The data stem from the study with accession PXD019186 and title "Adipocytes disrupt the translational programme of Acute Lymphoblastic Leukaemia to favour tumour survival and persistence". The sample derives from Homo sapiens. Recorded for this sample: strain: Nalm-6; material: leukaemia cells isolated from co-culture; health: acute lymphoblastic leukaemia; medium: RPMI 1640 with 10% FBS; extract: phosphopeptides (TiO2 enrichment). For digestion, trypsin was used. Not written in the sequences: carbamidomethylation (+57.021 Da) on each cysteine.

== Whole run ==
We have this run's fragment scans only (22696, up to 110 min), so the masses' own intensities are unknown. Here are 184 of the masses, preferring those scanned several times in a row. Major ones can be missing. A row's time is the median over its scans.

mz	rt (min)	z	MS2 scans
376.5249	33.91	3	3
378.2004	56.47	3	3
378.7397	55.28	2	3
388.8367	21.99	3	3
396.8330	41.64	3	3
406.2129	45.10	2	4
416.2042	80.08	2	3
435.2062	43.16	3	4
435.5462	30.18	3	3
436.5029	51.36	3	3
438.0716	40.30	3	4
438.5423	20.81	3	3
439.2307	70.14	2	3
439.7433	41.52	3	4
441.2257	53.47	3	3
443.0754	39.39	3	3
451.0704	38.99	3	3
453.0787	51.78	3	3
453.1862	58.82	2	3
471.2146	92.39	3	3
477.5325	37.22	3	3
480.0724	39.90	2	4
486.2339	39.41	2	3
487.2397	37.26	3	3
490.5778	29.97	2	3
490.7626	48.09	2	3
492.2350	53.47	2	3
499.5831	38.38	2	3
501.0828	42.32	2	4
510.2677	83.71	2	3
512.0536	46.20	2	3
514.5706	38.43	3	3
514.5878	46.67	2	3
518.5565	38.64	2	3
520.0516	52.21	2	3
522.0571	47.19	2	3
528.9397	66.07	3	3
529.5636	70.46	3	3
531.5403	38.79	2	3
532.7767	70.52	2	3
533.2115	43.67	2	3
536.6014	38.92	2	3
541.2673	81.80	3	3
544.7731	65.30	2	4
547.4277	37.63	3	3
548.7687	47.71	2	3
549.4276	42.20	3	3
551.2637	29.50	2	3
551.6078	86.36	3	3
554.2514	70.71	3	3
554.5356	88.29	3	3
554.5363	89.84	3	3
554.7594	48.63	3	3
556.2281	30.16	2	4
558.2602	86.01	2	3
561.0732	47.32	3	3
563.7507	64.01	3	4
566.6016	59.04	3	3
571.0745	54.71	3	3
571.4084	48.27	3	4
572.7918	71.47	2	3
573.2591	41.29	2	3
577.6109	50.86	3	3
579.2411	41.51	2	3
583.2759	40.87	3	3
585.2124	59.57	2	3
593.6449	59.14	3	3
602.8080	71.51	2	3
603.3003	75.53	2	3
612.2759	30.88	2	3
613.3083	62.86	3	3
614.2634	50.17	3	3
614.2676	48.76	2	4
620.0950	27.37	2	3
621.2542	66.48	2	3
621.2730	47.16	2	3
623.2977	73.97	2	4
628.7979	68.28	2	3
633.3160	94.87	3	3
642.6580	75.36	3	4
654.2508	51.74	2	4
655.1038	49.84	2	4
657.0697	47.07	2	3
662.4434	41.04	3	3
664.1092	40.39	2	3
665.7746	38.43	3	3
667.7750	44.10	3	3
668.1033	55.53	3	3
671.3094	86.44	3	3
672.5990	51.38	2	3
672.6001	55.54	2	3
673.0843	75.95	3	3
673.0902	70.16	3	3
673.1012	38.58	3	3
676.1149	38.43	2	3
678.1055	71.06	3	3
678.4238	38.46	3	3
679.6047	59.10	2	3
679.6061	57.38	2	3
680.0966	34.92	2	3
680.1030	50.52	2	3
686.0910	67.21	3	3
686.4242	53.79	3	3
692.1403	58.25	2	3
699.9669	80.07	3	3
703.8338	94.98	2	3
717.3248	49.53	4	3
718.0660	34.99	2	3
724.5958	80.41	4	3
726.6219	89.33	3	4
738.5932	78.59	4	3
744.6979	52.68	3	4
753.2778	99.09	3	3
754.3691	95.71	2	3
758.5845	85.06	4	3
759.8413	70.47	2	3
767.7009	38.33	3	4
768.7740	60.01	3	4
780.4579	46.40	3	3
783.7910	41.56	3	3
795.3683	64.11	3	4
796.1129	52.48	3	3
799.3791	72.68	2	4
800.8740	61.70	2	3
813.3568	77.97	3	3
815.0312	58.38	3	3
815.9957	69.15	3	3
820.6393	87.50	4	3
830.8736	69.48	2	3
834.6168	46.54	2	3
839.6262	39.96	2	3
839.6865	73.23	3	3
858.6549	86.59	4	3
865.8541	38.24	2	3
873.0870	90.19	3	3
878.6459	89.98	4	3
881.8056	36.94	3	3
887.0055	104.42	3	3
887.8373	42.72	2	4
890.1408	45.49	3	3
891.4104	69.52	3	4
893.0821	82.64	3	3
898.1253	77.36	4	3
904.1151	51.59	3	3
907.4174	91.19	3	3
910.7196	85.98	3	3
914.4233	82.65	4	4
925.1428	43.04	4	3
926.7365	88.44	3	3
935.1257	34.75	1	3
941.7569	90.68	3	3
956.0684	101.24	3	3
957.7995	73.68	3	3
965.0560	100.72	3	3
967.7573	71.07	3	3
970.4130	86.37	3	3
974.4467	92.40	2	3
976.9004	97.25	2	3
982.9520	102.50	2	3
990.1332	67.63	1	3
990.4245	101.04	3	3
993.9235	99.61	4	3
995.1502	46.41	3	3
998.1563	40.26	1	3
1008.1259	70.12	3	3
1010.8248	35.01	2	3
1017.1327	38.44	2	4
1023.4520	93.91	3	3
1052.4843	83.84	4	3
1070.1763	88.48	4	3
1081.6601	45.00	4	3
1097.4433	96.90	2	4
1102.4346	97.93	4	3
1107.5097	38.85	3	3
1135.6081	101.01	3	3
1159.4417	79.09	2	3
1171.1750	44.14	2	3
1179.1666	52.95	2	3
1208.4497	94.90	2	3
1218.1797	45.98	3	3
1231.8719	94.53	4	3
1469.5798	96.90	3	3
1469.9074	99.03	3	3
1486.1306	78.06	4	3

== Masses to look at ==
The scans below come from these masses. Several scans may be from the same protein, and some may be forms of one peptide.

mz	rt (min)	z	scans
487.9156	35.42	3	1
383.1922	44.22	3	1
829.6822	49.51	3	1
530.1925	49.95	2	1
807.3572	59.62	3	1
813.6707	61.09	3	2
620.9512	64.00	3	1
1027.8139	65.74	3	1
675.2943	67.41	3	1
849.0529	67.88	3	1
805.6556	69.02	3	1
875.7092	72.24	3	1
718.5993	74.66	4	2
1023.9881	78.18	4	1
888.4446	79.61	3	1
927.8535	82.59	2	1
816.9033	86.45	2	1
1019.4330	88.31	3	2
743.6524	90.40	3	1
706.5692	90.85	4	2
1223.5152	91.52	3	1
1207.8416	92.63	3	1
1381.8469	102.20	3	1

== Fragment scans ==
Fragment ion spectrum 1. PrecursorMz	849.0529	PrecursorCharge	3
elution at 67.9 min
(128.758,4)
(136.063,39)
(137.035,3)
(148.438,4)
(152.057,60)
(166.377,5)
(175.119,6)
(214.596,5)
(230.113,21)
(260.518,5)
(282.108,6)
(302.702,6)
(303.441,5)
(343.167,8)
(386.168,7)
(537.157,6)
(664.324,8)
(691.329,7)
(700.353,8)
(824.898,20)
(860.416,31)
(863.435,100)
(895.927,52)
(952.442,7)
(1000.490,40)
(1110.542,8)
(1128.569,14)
Sequence: TQS(+79.97)SASLAASYAAQQHPQAAASYR
Probability: 35%
Other contenders: TQSS(+79.97)ASLAASYAAQQHPQAAASYR - 35%; TQSSAS(+79.97)LAASYAAQQHPQAAASYR - 20%
Protein: RNA-binding protein 14 (RBM14, Q96PK6)
Peak labels (top candidate): 863.435 -> y(8); 895.927 -> y(17)++; 1000.490 -> y(9); 860.416 -> y(16)++; 230.113 -> b(2); 824.898 -> y(15)++; 1128.569 -> y(10); 1110.542 -> y(10)-H2O; 664.324 -> y(12)++; 691.329 -> y(13)-NH3++; 386.168 -> b(4)-H3PO4; 175.119 -> y(1)

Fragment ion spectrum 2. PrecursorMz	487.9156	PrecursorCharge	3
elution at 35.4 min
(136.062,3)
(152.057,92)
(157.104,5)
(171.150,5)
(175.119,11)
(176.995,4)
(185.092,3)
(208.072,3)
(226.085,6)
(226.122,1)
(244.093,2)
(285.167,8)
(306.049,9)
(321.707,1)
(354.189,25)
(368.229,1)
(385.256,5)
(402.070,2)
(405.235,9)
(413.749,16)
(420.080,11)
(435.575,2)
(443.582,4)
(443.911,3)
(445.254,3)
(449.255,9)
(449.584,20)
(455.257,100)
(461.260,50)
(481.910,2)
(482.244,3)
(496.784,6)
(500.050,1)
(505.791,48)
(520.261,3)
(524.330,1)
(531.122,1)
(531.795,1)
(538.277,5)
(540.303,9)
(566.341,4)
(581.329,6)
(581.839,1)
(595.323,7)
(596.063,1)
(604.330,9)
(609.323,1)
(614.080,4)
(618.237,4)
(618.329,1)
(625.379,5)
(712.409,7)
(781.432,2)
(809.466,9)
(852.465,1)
Sequence: RQS(+79.97)PSPSTRPIR
Probability: 98%
Protein: Serine/arginine repetitive matrix protein 1 (SRRM1, Q8IYB3)
Peak labels: 455.257 -> parent-H3PO4+++; 505.791 -> y(9)++; 354.189 -> b(3)-H3PO4; 413.749 -> y(7)++; 175.119 -> y(1); 604.330 -> y(11)-H3PO4++; 809.466 -> y(7)-NH3; 405.235 -> y(7)-NH3++; 540.303 -> y(10)-H3PO4++; 285.167 -> b(2); 712.409 -> y(6)-NH3; 595.323 -> b(11)-H3PO4++; 496.784 -> y(9)-H2O++; 385.256 -> y(3); 538.277 -> b(5)-H3PO4; 625.379 -> y(5)-NH3; 618.237 -> b(5)-H2O; 482.244 -> parent-NH3+++; 185.092 -> internal PS; 481.910 -> parent-H2O+++; 226.122 -> b(4)-H3PO4++; 368.229 -> y(3)-NH3; 321.707 -> y(5)++; 524.330 -> y(4)-NH3

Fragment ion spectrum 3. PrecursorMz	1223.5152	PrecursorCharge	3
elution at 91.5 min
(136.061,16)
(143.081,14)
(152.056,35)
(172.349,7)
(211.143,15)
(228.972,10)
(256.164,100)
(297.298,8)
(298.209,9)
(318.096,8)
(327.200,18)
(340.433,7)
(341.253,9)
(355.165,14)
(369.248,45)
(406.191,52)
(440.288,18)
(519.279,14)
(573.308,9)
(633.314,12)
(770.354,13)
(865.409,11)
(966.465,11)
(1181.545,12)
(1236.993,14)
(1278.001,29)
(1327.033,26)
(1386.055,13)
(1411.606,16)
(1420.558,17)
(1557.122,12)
Sequence: AALLAQYADVT(+79.97)DEEDEADEKDDSGATTMNIGSDK
Probability: 65%
Other contenders: AALLAQY(+79.97)ADVTDEEDEADEKDDSGATTMNIGSDK - 20%
Protein: Coiled-coil domain-containing protein 43 (CCDC43, Q96MW1)
Peak labels (top candidate): 256.164 -> b(3); 406.191 -> y(4); 369.248 -> b(4); 1278.001 -> y(24)-H3PO4++; 440.288 -> b(5); 1420.558 -> y(27)-H3PO4++; 1411.606 -> y(14); 519.279 -> y(5); 143.081 -> b(2); 770.354 -> y(15)++; 633.314 -> y(6); 1181.545 -> y(12); 966.465 -> y(9); 865.409 -> y(8); 341.253 -> a(4)

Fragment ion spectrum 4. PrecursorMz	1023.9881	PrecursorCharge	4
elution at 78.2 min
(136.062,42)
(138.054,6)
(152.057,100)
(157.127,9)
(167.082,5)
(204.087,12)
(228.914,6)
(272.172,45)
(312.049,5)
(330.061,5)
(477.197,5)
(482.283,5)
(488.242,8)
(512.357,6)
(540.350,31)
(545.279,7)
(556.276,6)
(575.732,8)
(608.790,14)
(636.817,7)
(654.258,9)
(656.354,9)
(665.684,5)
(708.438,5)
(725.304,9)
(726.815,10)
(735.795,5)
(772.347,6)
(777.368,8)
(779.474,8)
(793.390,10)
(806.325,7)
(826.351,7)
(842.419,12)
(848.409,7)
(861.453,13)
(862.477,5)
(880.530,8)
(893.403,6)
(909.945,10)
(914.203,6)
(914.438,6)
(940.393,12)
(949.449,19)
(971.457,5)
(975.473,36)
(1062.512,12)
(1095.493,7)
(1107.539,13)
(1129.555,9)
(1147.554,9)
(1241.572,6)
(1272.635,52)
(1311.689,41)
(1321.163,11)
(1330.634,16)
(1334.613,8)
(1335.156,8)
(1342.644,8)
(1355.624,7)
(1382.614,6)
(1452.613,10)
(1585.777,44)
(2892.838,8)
Sequence: KLNLAPAATTSNEPSGNNPPTHLSLDPTNAENTASQS(+79.97)PR
Probability: 80%
Other contenders: KLNLAPAATTSNEPSGNNPPTHLSLDPTNAENTAS(+79.97)QSPR - 10%
Protein: Death domain-associated protein 6 (DAXX, Q9UER7)
Peak labels (top candidate): 272.172 -> y(2); 1311.689 -> b(13); 540.350 -> b(5); 940.393 -> y(8); 842.419 -> y(8)-H3PO4; 1321.163 -> b(26)++; 1452.613 -> y(13); 726.815 -> y(13)++; 654.258 -> y(5); 656.354 -> b(13)++; 725.304 -> y(6); 1342.644 -> y(26)-H3PO4++; 880.530 -> b(9); 779.474 -> b(8); 826.351 -> y(7); 556.276 -> y(5)-H3PO4; 1382.614 -> y(26)-H2O++; 512.357 -> a(5); 971.457 -> y(9)-H3PO4; 482.283 -> b(10)-H2O++; 708.438 -> b(7)

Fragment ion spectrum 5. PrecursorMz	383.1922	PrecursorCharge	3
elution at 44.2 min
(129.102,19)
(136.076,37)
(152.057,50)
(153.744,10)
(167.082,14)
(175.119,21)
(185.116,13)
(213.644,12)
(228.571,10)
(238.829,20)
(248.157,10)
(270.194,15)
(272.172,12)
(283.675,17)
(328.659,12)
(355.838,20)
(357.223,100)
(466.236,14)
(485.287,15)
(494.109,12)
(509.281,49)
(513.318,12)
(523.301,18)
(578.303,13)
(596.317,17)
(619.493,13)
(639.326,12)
Sequence: RLSPSAS(+79.97)PPR
Probability: 95%
Protein: Serine/arginine repetitive matrix protein 1 (SRRM1, Q8IYB3)
Peak labels: 357.223 -> b(3); 509.281 -> y(5)-H3PO4; 175.119 -> y(1); 523.301 -> b(5)-H2O; 596.317 -> y(6)-H3PO4; 270.194 -> b(2); 185.116 -> y(3)++; 272.172 -> y(2)

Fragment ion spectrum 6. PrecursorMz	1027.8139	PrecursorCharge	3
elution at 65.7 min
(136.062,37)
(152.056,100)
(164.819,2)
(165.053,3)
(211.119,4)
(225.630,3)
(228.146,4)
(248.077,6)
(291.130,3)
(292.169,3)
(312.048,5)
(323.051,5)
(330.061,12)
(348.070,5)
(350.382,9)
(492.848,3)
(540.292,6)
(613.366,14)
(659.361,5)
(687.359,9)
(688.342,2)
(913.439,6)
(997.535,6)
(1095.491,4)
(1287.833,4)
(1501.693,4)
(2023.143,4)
Sequence: ARPSQFPEQSSSAQQNGSVSDIS(+79.97)PVQAAK
Probability: 70%
Other contenders: ARPSQFPEQSSSAQQNGSVS(+79.97)DISPVQAAK - 15%
Protein: Kinesin-like protein KIF2A (KIF2A, O00139)
Peak labels (top candidate): 613.366 -> y(6); 687.359 -> b(6); 913.439 -> b(8); 997.535 -> y(10)-H3PO4; 540.292 -> b(5); 659.361 -> a(6); 1095.491 -> y(10); 1501.693 -> b(14); 211.119 -> b(2)-NH3; 228.146 -> b(2)

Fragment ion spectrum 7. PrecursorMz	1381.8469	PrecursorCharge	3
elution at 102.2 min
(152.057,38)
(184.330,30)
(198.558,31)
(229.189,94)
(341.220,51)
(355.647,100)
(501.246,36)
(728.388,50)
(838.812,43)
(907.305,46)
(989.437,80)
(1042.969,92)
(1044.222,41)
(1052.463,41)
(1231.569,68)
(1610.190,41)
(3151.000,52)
Sequence: GEGTHS(+79.97)EEEGFAMDEEDS(+79.97)DGELNTWELSEGTNCPPK
Probability: 20%
Other contenders: GEGT(+79.97)HS(+79.97)EEEGFAMDEEDSDGELNTWELSEGTNCPPK - 10%; GEGT(+79.97)HSEEEGFAMDEEDS(+79.97)DGELNTWELSEGTNCPPK - 10%; GEGTHS(+79.97)EEEGFAMDEEDSDGELNT(+79.97)WELSEGTNCPPK - 10%
Protein: Coordinator of PRMT5 and differentiation stimulator (COPRS, Q9NQ92), if the peptide is right
Peak labels (top candidate): 989.437 -> y(9); 1231.569 -> y(11); 341.220 -> y(3); 501.246 -> y(4)

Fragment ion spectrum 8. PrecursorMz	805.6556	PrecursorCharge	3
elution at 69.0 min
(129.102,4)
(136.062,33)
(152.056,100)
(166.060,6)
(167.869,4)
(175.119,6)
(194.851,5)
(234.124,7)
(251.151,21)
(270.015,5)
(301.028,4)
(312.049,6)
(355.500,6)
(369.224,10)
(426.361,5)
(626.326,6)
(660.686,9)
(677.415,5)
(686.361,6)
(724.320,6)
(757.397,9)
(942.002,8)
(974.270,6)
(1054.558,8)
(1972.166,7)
Sequence: LHDFLAHSSEES(+79.97)EETSS(+79.97)PPR
Probability: 10%
Other contenders: LHDFLAHSSEESEETS(+79.97)S(+79.97)PPR - 10%; LHDFLAHSS(+79.97)EESEETSS(+79.97)PPR - 10%; LHDFLAHS(+79.97)SEESEETSS(+79.97)PPR - 10%
Protein: Transcriptional regulator ATRX (ATRX, P46100), if the peptide is right
Peak labels (top candidate): 251.151 -> b(2); 369.224 -> y(3); 175.119 -> y(1); 626.326 -> b(5)

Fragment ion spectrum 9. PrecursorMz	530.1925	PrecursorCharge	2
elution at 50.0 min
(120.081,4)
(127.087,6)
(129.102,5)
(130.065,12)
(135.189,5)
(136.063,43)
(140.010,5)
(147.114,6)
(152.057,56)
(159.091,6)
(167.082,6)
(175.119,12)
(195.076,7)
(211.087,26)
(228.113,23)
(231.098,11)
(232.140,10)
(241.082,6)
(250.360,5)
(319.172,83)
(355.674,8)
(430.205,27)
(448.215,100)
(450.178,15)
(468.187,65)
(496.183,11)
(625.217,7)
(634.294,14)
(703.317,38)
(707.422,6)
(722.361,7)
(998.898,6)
Sequence: EES(+79.97)WESGR
Probability: 99%
Protein: Putative RNA-binding protein Luc7-like 1 (LUC7L, Q9NQ29)
Peak labels: 448.215 -> y(4); 319.172 -> y(3); 703.317 -> y(6)-H3PO4; 430.205 -> y(4)-H2O; 634.294 -> y(5); 175.119 -> y(1); 231.098 -> a(2); 232.140 -> y(2); 159.091 -> imm W; 241.082 -> b(2)-H2O

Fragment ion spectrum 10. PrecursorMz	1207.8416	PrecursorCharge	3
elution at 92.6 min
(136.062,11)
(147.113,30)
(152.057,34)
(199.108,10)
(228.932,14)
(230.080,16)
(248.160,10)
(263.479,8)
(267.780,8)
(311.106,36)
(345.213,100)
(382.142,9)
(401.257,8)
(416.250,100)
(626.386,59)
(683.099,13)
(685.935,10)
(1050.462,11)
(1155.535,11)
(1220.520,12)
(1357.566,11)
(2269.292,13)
Sequence: YM(+15.99)AENPTAGVVQEEEEDNLEYDS(+79.97)DGNPIAPTK
Probability: 75%
Other contenders: YM(+15.99)AENPTAGVVQEEEEDNLEY(+79.97)DSDGNPIAPTK - 15%
Protein: ATP-dependent RNA helicase DDX42 (DDX42, Q86XP3)
Peak labels (top candidate): 416.250 -> y(4); 345.213 -> y(3); 626.386 -> y(6); 311.106 -> b(2); 147.113 -> y(1); 1357.566 -> y(12); 1050.462 -> b(10); 199.108 -> internal PT; 248.160 -> y(2); 382.142 -> b(3)

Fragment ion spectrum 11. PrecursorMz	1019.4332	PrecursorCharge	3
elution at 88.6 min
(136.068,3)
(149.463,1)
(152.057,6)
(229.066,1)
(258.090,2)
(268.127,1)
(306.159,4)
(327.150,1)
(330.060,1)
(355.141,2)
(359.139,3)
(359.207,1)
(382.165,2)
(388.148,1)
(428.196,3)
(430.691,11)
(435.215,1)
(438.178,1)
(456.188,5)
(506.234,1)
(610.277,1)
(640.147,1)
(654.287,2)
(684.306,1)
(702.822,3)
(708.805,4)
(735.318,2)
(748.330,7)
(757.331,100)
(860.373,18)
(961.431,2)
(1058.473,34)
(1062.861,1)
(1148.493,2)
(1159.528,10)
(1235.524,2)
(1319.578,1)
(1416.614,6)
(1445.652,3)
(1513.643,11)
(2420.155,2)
Sequence: YSLADQTSGDQS(+79.97)PLPPCTPTPPCAEMR
Probability: 45%
Other contenders: YSLADQTS(+79.97)GDQSPLPPCTPTPPCAEMR - 20%; YSLADQT(+79.97)SGDQSPLPPCTPTPPCAEMR - 15%; YS(+79.97)LADQTSGDQSPLPPCTPTPPCAEMR - 5%
Protein: Tyrosine-protein phosphatase non-receptor type 11 (PTPN11, Q06124)
Peak labels (top candidate): 757.331 -> y(13)++; 1058.473 -> y(9); 860.373 -> y(7); 1513.643 -> y(13); 430.691 -> y(7)++; 1159.528 -> y(10); 748.330 -> y(13)-H2O++; 1416.614 -> y(12); 456.188 -> internal PPCT; 708.805 -> y(12)++; 306.159 -> y(2); 359.139 -> internal PCT; 1445.652 -> b(14)-H3PO4; 258.090 -> internal PC; 1235.524 -> b(12)-H3PO4; 654.287 -> internal PPCTPT; 355.141 -> internal PPC; 961.431 -> y(8); 1148.493 -> b(11)-H2O; 382.165 -> y(6)++; 1319.578 -> y(11); 435.215 -> b(4); 506.234 -> y(4); 388.148 -> internal SGDQ

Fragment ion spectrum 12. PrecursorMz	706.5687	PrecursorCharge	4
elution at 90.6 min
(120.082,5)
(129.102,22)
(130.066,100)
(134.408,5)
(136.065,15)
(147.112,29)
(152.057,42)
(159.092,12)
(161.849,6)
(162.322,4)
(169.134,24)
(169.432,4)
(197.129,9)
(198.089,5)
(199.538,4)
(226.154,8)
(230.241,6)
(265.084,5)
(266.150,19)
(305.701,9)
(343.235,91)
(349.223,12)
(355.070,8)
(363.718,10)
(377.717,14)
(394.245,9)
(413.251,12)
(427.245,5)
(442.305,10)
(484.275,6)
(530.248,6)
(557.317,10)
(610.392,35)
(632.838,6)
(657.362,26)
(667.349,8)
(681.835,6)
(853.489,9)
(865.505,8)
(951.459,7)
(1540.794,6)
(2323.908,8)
Sequence: KPPAPPS(+79.97)PVQSQS(+79.97)PSTNWS(+79.97)PAVPVK
Probability: 60%
Other contenders: KPPAPPS(+79.97)PVQS(+79.97)QSPSTNWS(+79.97)PAVPVK - 15%; KPPAPPS(+79.97)PVQSQS(+79.97)PS(+79.97)TNWSPAVPVK - 5%
Protein: Serine/arginine repetitive matrix protein 1 (SRRM1, Q8IYB3), if the peptide is right
Peak labels (top candidate): 343.235 -> y(3); 610.392 -> y(6); 147.112 -> y(1); 657.362 -> b(7)-H3PO4; 169.134 -> internal PV-CO; 129.102 -> y(1)-H2O; 266.150 -> internal PPA; 377.717 -> b(8)-H3PO4++; 159.092 -> imm W; 442.305 -> y(4); 394.245 -> b(4); 197.129 -> internal PV; 853.489 -> b(9)-H3PO4; 305.701 -> y(6)++; 226.154 -> b(2); 865.505 -> y(8)-H3PO4; 951.459 -> b(9); 632.838 -> y(12)-H3PO4++; 530.248 -> y(9)-H2O++; 681.835 -> y(12)++; 427.245 -> b(9)-H3PO4++

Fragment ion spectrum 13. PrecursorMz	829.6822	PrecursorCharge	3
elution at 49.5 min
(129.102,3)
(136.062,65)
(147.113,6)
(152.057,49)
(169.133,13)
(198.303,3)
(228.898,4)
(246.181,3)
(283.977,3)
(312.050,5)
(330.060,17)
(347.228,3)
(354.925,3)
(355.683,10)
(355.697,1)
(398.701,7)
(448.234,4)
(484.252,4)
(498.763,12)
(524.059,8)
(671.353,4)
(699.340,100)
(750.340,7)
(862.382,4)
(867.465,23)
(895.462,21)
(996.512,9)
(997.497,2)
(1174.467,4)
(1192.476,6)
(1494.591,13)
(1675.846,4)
Sequence: RPTETNPVTSNS(+79.97)DEECNETVK
Probability: 70%
Other contenders: RPTETNPVTS(+79.97)NSDEECNETVK - 30%
Protein: Transcriptional regulator ATRX (ATRX, P46100)
Peak labels (top candidate): 699.340 -> b(6); 867.465 -> a(8); 895.462 -> b(8); 1494.591 -> y(13)-H3PO4; 498.763 -> b(9)++; 996.512 -> b(9); 750.340 -> y(6); 398.701 -> b(7)++; 1192.476 -> y(10)-H3PO4; 147.113 -> y(1); 484.252 -> b(4); 448.234 -> b(8)++; 347.228 -> y(3); 246.181 -> y(2); 129.102 -> y(1)-H2O

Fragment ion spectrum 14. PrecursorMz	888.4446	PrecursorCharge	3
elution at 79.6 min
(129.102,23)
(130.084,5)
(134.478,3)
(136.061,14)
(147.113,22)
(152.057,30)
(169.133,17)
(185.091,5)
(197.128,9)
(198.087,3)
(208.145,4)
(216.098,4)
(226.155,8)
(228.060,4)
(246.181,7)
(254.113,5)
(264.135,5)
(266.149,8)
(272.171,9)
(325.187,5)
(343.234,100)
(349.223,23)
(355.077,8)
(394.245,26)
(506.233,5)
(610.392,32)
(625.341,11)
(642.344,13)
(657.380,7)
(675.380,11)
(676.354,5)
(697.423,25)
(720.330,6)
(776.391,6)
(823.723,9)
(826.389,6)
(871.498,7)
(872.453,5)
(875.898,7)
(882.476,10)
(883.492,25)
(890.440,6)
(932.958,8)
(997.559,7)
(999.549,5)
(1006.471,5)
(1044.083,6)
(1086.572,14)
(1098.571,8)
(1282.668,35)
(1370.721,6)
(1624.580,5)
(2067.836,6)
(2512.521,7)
Sequence: KPPAPPSPVQSQS(+79.97)PSTNWSPAVPVK
Probability: 95%
Protein: Serine/arginine repetitive matrix protein 1 (SRRM1, Q8IYB3)
Peak labels: 343.234 -> y(3); 1282.668 -> y(12); 610.392 -> y(6); 394.245 -> b(4); 697.423 -> y(7); 129.102 -> y(1)-H2O; 147.113 -> y(1); 169.133 -> internal PV-CO; 642.344 -> b(13)-H3PO4++; 675.380 -> b(7); 197.128 -> internal PV; 266.149 -> internal PPA; 226.155 -> b(2); 871.498 -> b(9); 246.181 -> y(2); 185.091 -> internal PS; 325.187 -> internal PVQ; 130.084 -> y(1)-NH3; 676.354 -> y(13)-H3PO4++; 208.145 -> b(2)-H2O; 216.098 -> internal QS; 198.087 -> internal QS-H2O

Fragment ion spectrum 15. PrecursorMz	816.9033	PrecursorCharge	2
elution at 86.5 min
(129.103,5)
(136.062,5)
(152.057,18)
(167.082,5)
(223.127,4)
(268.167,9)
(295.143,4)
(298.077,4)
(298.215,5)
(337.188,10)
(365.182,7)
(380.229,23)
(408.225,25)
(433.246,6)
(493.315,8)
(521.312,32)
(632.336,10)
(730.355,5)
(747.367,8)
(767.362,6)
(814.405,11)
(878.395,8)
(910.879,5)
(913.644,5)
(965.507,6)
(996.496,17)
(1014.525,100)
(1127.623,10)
Sequence: unknown

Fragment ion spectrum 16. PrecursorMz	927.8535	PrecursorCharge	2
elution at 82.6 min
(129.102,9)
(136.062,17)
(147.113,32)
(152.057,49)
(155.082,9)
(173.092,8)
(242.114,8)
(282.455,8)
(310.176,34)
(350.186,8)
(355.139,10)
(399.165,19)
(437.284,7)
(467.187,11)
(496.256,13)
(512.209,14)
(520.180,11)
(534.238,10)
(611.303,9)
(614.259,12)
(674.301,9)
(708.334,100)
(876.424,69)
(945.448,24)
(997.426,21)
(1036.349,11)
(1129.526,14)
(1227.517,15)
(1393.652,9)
Sequence: ATS(+79.97)SSNPSS(+79.97)PAPDWYK
Probability: 35%
Other contenders: ATSSS(+79.97)NPSS(+79.97)PAPDWYK - 30%; ATSS(+79.97)SNPSS(+79.97)PAPDWYK - 25%; AT(+79.97)SSSNPSS(+79.97)PAPDWYK - 5%
Protein: Transcriptional regulator ATRX (ATRX, P46100)
Peak labels (top candidate): 708.334 -> y(5); 876.424 -> y(7); 310.176 -> y(2); 147.113 -> y(1); 945.448 -> y(8)-H3PO4; 399.165 -> internal PDW; 1227.517 -> y(10); 1129.526 -> y(10)-H3PO4; 496.256 -> y(3); 614.259 -> y(10)++; 520.180 -> internal PSS(+79.97)PA; 155.082 -> b(2)-H2O; 129.102 -> y(1)-H2O; 242.114 -> b(3)-H3PO4; 173.092 -> b(2)

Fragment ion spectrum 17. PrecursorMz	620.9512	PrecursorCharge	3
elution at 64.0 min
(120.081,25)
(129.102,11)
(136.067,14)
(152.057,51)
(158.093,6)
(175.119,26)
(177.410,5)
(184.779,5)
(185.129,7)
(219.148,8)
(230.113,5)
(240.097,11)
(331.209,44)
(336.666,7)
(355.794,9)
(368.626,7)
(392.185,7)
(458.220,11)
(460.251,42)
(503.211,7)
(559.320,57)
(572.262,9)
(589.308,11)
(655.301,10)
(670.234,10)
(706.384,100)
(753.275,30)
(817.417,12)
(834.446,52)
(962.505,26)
Sequence: RTS(+79.97)MGGTQQQFVEGVR
Probability: 60%
Other contenders: RT(+79.97)SMGGTQQQFVEGVR - 35%
Protein: Catenin beta-1 (CTNNB1, P35222)
Peak labels (top candidate): 706.384 -> y(6); 559.320 -> y(5); 834.446 -> y(7); 331.209 -> y(3); 460.251 -> y(4); 753.275 -> b(7)-H2O; 175.119 -> y(1); 962.505 -> y(8); 120.081 -> imm F; 817.417 -> y(7)-NH3; 458.220 -> b(4)-H3PO4; 670.234 -> b(6); 572.262 -> b(6)-H3PO4; 158.093 -> y(1)-NH3; 230.113 -> internal TQ

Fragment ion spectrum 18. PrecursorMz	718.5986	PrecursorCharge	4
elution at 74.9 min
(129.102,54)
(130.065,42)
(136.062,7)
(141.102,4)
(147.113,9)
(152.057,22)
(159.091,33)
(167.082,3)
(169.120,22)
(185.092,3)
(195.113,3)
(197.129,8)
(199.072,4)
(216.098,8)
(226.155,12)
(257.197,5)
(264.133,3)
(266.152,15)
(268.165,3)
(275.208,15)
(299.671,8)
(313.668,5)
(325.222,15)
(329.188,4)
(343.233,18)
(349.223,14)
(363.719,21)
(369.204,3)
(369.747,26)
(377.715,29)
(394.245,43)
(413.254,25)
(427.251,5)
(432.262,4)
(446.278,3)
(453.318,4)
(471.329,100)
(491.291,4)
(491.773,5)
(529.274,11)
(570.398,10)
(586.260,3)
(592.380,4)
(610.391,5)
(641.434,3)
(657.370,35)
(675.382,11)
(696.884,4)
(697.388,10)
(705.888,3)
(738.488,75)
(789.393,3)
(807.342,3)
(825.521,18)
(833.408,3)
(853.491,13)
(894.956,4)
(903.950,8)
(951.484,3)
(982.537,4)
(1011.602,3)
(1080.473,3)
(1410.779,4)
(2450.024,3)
Compared with scan 14, this peptide measures about 208.05 Da heavier. Shared peaks include scan 14's b(2), b(4) and y(1).
Sequence: KPPAPPS(+79.97)PVQSQS(+79.97)PSTNWSPAVPVKK
Probability: 60%
Other contenders: KPPAPPS(+79.97)PVQSQSPS(+79.97)TNWSPAVPVKK - 20%; KPPAPPS(+79.97)PVQSQSPST(+79.97)NWSPAVPVKK - 10%
Protein: Serine/arginine repetitive matrix protein 1 (SRRM1, Q8IYB3)
Peak labels (top candidate): 471.329 -> y(4); 738.488 -> y(7); 129.102 -> y(1)-H2O; 394.245 -> b(4); 657.370 -> y(12)++; 159.091 -> imm W; 377.715 -> b(8)-H3PO4++; 369.747 -> y(7)++; 825.521 -> y(8); 275.208 -> y(2); 325.222 -> internal PVK; 266.152 -> internal PPA; 853.491 -> b(9)-H3PO4; 226.155 -> b(2); 570.398 -> y(5); 147.113 -> y(1); 216.098 -> internal QS; 197.129 -> internal PV; 257.197 -> y(2)-H2O; 427.251 -> b(9)-H3PO4++; 696.884 -> y(13)-H2O++; 453.318 -> y(4)-H2O; 329.188 -> b(7)-H3PO4++; 1410.779 -> y(13); 592.380 -> internal PAVPVK; 789.393 -> y(14)++; 641.434 -> y(6); 586.260 -> internal PSTNW; 185.092 -> internal PS; 1011.602 -> y(9); 268.165 -> internal PAV; 705.888 -> y(13)++; 195.113 -> internal PP; 167.082 -> internal PS-H2O

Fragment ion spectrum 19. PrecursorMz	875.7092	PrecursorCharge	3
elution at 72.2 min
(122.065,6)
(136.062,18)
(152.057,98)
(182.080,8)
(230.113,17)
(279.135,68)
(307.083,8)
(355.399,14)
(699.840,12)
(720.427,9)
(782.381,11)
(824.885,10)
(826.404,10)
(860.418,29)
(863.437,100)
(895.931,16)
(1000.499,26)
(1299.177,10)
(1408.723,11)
Sequence: TQS(+79.97)S(+79.97)ASLAASYAAQQHPQAAASYR
Probability: 35%
Other contenders: TQS(+79.97)SAS(+79.97)LAASYAAQQHPQAAASYR - 30%; TQSS(+79.97)AS(+79.97)LAASYAAQQHPQAAASYR - 25%
Protein: RNA-binding protein 14 (RBM14, Q96PK6)
Peak labels (top candidate): 863.437 -> y(8); 860.418 -> y(16)++; 1000.499 -> y(9); 230.113 -> b(2); 895.931 -> y(17)++; 699.840 -> y(13)++; 824.885 -> y(15)++

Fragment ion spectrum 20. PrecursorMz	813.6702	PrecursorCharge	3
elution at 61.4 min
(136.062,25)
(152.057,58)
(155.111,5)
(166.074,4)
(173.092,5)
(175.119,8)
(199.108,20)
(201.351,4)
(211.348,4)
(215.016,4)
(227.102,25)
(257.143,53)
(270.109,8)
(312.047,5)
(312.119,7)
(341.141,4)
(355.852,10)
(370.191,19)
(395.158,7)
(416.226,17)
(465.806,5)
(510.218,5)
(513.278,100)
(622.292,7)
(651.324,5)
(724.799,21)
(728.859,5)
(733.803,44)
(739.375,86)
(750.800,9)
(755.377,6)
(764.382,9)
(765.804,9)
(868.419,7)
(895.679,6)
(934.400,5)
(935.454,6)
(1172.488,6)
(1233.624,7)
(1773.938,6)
Sequence: EEGPPPPS(+79.97)PDGASSDAEPEPPSGR
Probability: 40%
Other contenders: EEGPPPPSPDGASS(+79.97)DAEPEPPSGR - 25%; EEGPPPPSPDGAS(+79.97)SDAEPEPPSGR - 20%
Protein: Structural maintenance of chromosomes protein 4 (SMC4, Q9NTJ3)
Peak labels (top candidate): 513.278 -> y(5); 739.375 -> y(7); 257.143 -> y(5)++; 227.102 -> internal EP; 199.108 -> internal EP-CO; 370.191 -> y(7)++; 416.226 -> y(4); 175.119 -> y(1); 270.109 -> internal PDG; 395.158 -> b(4)-H2O; 868.419 -> y(8); 510.218 -> b(5)

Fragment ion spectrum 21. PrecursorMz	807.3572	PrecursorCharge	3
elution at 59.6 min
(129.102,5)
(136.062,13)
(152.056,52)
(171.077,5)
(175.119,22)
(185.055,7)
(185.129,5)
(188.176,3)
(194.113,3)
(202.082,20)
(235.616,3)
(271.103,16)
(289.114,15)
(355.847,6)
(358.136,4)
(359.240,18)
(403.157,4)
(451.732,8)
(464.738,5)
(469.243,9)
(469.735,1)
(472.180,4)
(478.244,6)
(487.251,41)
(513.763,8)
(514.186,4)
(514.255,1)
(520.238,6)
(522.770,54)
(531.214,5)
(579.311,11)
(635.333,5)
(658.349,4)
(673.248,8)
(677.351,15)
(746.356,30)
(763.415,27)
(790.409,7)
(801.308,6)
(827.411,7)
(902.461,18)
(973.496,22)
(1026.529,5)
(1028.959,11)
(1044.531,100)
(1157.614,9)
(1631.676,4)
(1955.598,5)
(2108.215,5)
Sequence: KSVSTSSPAGAAIASTSGASNNSSS(+79.97)N
Probability: 75%
Other contenders: KSVSTSSPAGAAIASTSGASNNSS(+79.97)SN - 10%
Protein: Serine/threonine-protein kinase tousled-like 2 (TLK2, Q86UE8), if the peptide is right
Peak labels (top candidate): 1044.531 -> b(12); 522.770 -> b(12)++; 487.251 -> b(11)++; 973.496 -> b(11); 202.082 -> y(2)-H3PO4; 902.461 -> b(10); 289.114 -> y(3)-H3PO4; 677.351 -> b(7); 579.311 -> b(13)++; 1157.614 -> b(13); 451.732 -> b(10)++; 513.763 -> b(12)-H2O++; 478.244 -> b(11)-H2O++; 1026.529 -> b(12)-H2O; 185.129 -> internal AI; 403.157 -> internal SNNS; 658.349 -> b(15)++; 514.255 -> b(12)-NH3++

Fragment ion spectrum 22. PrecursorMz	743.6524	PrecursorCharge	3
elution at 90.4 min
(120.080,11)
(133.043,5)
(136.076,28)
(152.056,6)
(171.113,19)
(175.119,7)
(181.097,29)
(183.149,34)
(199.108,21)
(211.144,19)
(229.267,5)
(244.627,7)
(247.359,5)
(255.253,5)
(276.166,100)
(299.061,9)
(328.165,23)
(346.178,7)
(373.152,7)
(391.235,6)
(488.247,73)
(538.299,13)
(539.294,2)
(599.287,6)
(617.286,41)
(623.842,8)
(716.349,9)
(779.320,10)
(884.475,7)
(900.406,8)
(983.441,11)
Sequence: PLPTFPTSECTS(+79.97)DVEPDTR
Probability: 65%
Other contenders: PLPTFPTSECT(+79.97)SDVEPDTR - 5%; PLPTFPTS(+79.97)ECTSDVEPDTR - 5%; PLPT(+79.97)FPTSECTSDVEPDTR - 5%
Protein: ATP-dependent RNA helicase DDX54 (DDX54, Q8TDD1)
Peak labels (top candidate): 276.166 -> y(2); 488.247 -> y(4); 617.286 -> y(5); 183.149 -> a(2); 181.097 -> internal PT-H2O; 328.165 -> internal PTF-H2O; 199.108 -> internal PT; 171.113 -> internal PT-CO; 211.144 -> b(2); 538.299 -> b(5)-H2O; 120.080 -> imm F; 716.349 -> y(6); 900.406 -> y(8)-H3PO4; 175.119 -> y(1); 244.627 -> y(4)++; 346.178 -> internal PTF; 391.235 -> b(4)-H2O; 133.043 -> imm C(cam)

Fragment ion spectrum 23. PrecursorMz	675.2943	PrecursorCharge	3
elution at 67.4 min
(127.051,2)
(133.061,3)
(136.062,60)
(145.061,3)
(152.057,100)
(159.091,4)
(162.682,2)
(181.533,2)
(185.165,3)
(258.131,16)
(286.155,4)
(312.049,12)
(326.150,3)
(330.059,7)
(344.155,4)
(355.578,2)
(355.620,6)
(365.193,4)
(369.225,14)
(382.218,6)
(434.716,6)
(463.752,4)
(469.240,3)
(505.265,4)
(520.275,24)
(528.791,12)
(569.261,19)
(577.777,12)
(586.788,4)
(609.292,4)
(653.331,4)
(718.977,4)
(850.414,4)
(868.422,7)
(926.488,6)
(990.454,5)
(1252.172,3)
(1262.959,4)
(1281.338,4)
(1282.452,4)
Sequence: GSQAWVLSCS(+79.97)PSSQGQHK
Probability: 50%
Other contenders: GSQAWVLS(+79.97)CSPSSQGQHK - 10%
Protein: E3 ubiquitin-protein ligase RFWD3 (RFWD3, Q6PCD5), if the peptide is right
Peak labels (top candidate): 868.422 -> y(8); 434.716 -> y(8)++; 850.414 -> y(8)-H2O; 344.155 -> b(4); 159.091 -> imm W; 326.150 -> b(4)-H2O; 145.061 -> b(2); 127.051 -> b(2)-H2O

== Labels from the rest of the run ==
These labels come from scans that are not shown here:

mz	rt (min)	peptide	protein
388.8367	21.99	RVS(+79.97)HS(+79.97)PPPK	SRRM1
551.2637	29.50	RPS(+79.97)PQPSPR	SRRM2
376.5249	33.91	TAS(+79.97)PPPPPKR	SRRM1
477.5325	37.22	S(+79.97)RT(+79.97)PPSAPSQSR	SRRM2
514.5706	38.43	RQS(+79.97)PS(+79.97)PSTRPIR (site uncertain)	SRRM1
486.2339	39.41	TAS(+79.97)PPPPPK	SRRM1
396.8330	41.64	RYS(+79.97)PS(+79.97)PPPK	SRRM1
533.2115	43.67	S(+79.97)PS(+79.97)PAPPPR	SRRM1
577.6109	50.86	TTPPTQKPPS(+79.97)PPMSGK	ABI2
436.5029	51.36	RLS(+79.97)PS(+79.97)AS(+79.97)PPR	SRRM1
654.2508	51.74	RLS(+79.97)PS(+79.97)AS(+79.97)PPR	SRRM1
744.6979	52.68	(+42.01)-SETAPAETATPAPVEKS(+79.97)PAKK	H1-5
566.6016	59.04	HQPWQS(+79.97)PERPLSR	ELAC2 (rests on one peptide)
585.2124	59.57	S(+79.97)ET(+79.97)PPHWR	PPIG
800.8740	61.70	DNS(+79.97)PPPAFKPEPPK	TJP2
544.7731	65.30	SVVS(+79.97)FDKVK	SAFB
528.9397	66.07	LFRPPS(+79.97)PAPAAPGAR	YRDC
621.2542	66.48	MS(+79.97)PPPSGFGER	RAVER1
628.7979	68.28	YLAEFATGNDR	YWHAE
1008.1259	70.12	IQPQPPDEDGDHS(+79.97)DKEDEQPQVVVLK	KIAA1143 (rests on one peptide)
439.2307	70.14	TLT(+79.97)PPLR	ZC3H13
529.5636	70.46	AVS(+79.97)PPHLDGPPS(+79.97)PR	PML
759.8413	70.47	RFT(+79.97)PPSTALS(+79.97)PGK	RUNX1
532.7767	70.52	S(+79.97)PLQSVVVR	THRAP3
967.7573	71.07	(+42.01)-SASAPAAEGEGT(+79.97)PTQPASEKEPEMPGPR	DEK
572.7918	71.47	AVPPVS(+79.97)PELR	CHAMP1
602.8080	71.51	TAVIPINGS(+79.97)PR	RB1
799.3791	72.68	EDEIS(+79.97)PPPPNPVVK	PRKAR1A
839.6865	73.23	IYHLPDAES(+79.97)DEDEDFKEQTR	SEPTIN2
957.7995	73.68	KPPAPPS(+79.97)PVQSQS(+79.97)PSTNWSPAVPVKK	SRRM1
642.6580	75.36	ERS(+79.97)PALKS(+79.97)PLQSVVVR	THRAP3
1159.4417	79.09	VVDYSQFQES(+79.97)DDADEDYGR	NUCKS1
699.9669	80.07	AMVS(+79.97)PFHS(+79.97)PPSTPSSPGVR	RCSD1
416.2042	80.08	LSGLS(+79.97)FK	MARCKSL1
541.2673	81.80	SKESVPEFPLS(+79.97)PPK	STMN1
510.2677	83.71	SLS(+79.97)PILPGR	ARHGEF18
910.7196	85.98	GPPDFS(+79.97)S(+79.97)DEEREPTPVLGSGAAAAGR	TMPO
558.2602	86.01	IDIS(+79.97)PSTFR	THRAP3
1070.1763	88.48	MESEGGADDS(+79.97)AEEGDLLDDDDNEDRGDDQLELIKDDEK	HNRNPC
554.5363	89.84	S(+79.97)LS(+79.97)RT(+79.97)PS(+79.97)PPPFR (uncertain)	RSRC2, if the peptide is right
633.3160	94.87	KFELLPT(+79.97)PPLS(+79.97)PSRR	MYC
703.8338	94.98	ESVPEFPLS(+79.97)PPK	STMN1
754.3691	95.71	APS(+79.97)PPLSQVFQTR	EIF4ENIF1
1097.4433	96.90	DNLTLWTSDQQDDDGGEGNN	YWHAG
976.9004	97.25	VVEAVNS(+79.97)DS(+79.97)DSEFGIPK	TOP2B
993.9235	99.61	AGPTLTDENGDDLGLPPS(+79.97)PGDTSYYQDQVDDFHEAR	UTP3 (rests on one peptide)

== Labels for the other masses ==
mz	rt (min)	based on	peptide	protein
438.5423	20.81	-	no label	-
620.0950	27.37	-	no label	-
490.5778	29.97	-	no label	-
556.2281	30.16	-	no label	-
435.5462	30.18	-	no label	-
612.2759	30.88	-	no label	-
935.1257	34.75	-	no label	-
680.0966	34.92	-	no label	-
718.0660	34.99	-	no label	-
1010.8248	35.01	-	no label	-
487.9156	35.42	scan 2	RQS(+79.97)PSPSTRPIR	SRRM1
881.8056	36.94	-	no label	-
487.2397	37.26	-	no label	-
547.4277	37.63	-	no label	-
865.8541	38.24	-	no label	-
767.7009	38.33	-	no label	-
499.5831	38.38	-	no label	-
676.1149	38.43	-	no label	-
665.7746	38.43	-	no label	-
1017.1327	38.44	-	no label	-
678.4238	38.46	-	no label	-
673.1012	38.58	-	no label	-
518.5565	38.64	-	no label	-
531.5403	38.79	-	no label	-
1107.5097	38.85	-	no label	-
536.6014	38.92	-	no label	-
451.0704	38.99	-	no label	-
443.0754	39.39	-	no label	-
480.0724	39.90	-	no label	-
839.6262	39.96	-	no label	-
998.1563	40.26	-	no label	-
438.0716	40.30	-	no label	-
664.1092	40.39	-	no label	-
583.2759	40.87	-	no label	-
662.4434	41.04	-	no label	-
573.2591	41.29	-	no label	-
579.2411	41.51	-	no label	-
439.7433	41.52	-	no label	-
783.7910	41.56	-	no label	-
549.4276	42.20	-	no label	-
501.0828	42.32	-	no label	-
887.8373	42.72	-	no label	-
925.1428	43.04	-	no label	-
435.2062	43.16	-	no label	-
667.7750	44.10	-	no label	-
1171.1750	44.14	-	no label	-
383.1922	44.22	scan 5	RLSPSAS(+79.97)PPR	SRRM1
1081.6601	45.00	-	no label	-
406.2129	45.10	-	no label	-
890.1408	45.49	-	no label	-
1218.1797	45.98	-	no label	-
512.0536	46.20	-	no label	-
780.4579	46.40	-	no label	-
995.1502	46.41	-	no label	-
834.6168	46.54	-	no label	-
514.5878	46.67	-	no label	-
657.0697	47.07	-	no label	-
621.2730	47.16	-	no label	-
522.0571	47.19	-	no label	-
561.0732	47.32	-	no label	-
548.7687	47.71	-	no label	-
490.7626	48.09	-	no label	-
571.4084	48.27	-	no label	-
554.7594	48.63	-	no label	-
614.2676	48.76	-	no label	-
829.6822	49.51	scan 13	RPTETNPVTSNS(+79.97)DEECNETVK (site uncertain)	ATRX
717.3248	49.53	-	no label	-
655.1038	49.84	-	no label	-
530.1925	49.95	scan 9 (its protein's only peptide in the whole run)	EES(+79.97)WESGR	LUC7L (rests on one peptide)
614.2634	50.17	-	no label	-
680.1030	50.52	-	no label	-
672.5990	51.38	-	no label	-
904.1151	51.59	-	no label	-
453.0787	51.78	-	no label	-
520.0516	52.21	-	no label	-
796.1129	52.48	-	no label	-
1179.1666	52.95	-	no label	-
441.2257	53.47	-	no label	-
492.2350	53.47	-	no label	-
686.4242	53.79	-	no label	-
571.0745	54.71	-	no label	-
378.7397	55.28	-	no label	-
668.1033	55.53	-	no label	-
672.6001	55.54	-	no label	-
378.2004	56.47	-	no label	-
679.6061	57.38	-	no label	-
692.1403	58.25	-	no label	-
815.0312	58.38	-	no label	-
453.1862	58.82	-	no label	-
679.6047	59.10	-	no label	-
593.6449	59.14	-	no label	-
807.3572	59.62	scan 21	KSVSTSSPAGAAIASTSGASNNSSS(+79.97)N (uncertain)	TLK2, if the peptide is right
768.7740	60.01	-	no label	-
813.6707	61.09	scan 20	EEGPPPPS(+79.97)PDGASSDAEPEPPSGR (site uncertain)	SMC4
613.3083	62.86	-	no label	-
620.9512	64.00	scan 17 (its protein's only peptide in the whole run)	RTS(+79.97)MGGTQQQFVEGVR (site uncertain)	CTNNB1 (rests on one peptide)
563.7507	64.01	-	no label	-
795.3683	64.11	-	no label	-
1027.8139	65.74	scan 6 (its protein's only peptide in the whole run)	ARPSQFPEQSSSAQQNGSVSDIS(+79.97)PVQAAK (site uncertain)	KIF2A (rests on one peptide)
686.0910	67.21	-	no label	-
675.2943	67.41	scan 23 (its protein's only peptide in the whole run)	GSQAWVLSCS(+79.97)PSSQGQHK (only a guess)	RFWD3, if the peptide is right (rests on one peptide)
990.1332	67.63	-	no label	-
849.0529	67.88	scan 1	TQS(+79.97)SASLAASYAAQQHPQAAASYR (site uncertain)	RBM14
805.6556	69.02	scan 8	LHDFLAHSSEES(+79.97)EETSS(+79.97)PPR (only a guess)	ATRX, if the peptide is right
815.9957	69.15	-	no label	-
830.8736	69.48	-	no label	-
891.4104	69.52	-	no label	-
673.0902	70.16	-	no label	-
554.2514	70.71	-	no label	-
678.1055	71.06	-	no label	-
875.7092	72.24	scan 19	TQS(+79.97)S(+79.97)ASLAASYAAQQHPQAAASYR (site uncertain)	RBM14
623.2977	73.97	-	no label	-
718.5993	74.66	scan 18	KPPAPPS(+79.97)PVQSQS(+79.97)PSTNWSPAVPVKK (site uncertain)	SRRM1
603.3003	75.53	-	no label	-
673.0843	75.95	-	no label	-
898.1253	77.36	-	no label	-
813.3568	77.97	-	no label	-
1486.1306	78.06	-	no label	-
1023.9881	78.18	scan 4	KLNLAPAATTSNEPSGNNPPTHLSLDPTNAENTASQS(+79.97)PR (site uncertain)	DAXX
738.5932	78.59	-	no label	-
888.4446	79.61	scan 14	KPPAPPSPVQSQS(+79.97)PSTNWSPAVPVK	SRRM1
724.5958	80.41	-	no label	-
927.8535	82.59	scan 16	ATS(+79.97)SSNPSS(+79.97)PAPDWYK (site uncertain)	ATRX
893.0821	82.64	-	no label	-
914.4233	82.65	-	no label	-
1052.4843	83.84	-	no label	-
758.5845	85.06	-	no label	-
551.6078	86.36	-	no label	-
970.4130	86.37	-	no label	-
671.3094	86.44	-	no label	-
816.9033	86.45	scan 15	no label	-
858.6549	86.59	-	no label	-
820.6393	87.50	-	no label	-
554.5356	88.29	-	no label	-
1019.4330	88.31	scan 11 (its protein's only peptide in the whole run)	YSLADQTSGDQS(+79.97)PLPPCTPTPPCAEMR (site uncertain)	PTPN11 (rests on one peptide)
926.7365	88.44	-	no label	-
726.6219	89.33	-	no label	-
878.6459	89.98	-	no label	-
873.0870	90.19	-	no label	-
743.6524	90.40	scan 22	PLPTFPTSECTS(+79.97)DVEPDTR (site uncertain)	DDX54
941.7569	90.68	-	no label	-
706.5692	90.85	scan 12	KPPAPPS(+79.97)PVQSQS(+79.97)PSTNWS(+79.97)PAVPVK (uncertain)	SRRM1, if the peptide is right
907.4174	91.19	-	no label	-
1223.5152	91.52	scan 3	AALLAQYADVT(+79.97)DEEDEADEKDDSGATTMNIGSDK (site uncertain)	CCDC43
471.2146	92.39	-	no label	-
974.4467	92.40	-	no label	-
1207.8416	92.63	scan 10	YM(+15.99)AENPTAGVVQEEEEDNLEYDS(+79.97)DGNPIAPTK (site uncertain)	DDX42
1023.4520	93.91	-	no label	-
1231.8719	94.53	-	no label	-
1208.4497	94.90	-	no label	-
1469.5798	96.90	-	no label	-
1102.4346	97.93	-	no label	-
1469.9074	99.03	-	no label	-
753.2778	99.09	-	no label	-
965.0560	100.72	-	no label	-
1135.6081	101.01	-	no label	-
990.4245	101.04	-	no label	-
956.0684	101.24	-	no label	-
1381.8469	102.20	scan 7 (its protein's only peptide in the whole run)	GEGTHS(+79.97)EEEGFAMDEEDS(+79.97)DGELNTWELSEGTNCPPK (only a guess)	COPRS, if the peptide is right (rests on one peptide)
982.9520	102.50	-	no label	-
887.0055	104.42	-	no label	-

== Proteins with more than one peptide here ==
- Scans 2, 5, 14 and 18: 4 peptides of Serine/arginine repetitive matrix protein 1 (SRRM1, Q8IYB3). These scans cover residues 387-396, 711-722 and 763-788 of its 904 residues. Scan 12 may belong here too.
- Scans 13 and 16: 2 peptides of Transcriptional regulator ATRX (ATRX, P46100). These scans cover residues 666-686 and 1988-2003 of its 2492 residues. Scan 8 may belong here too.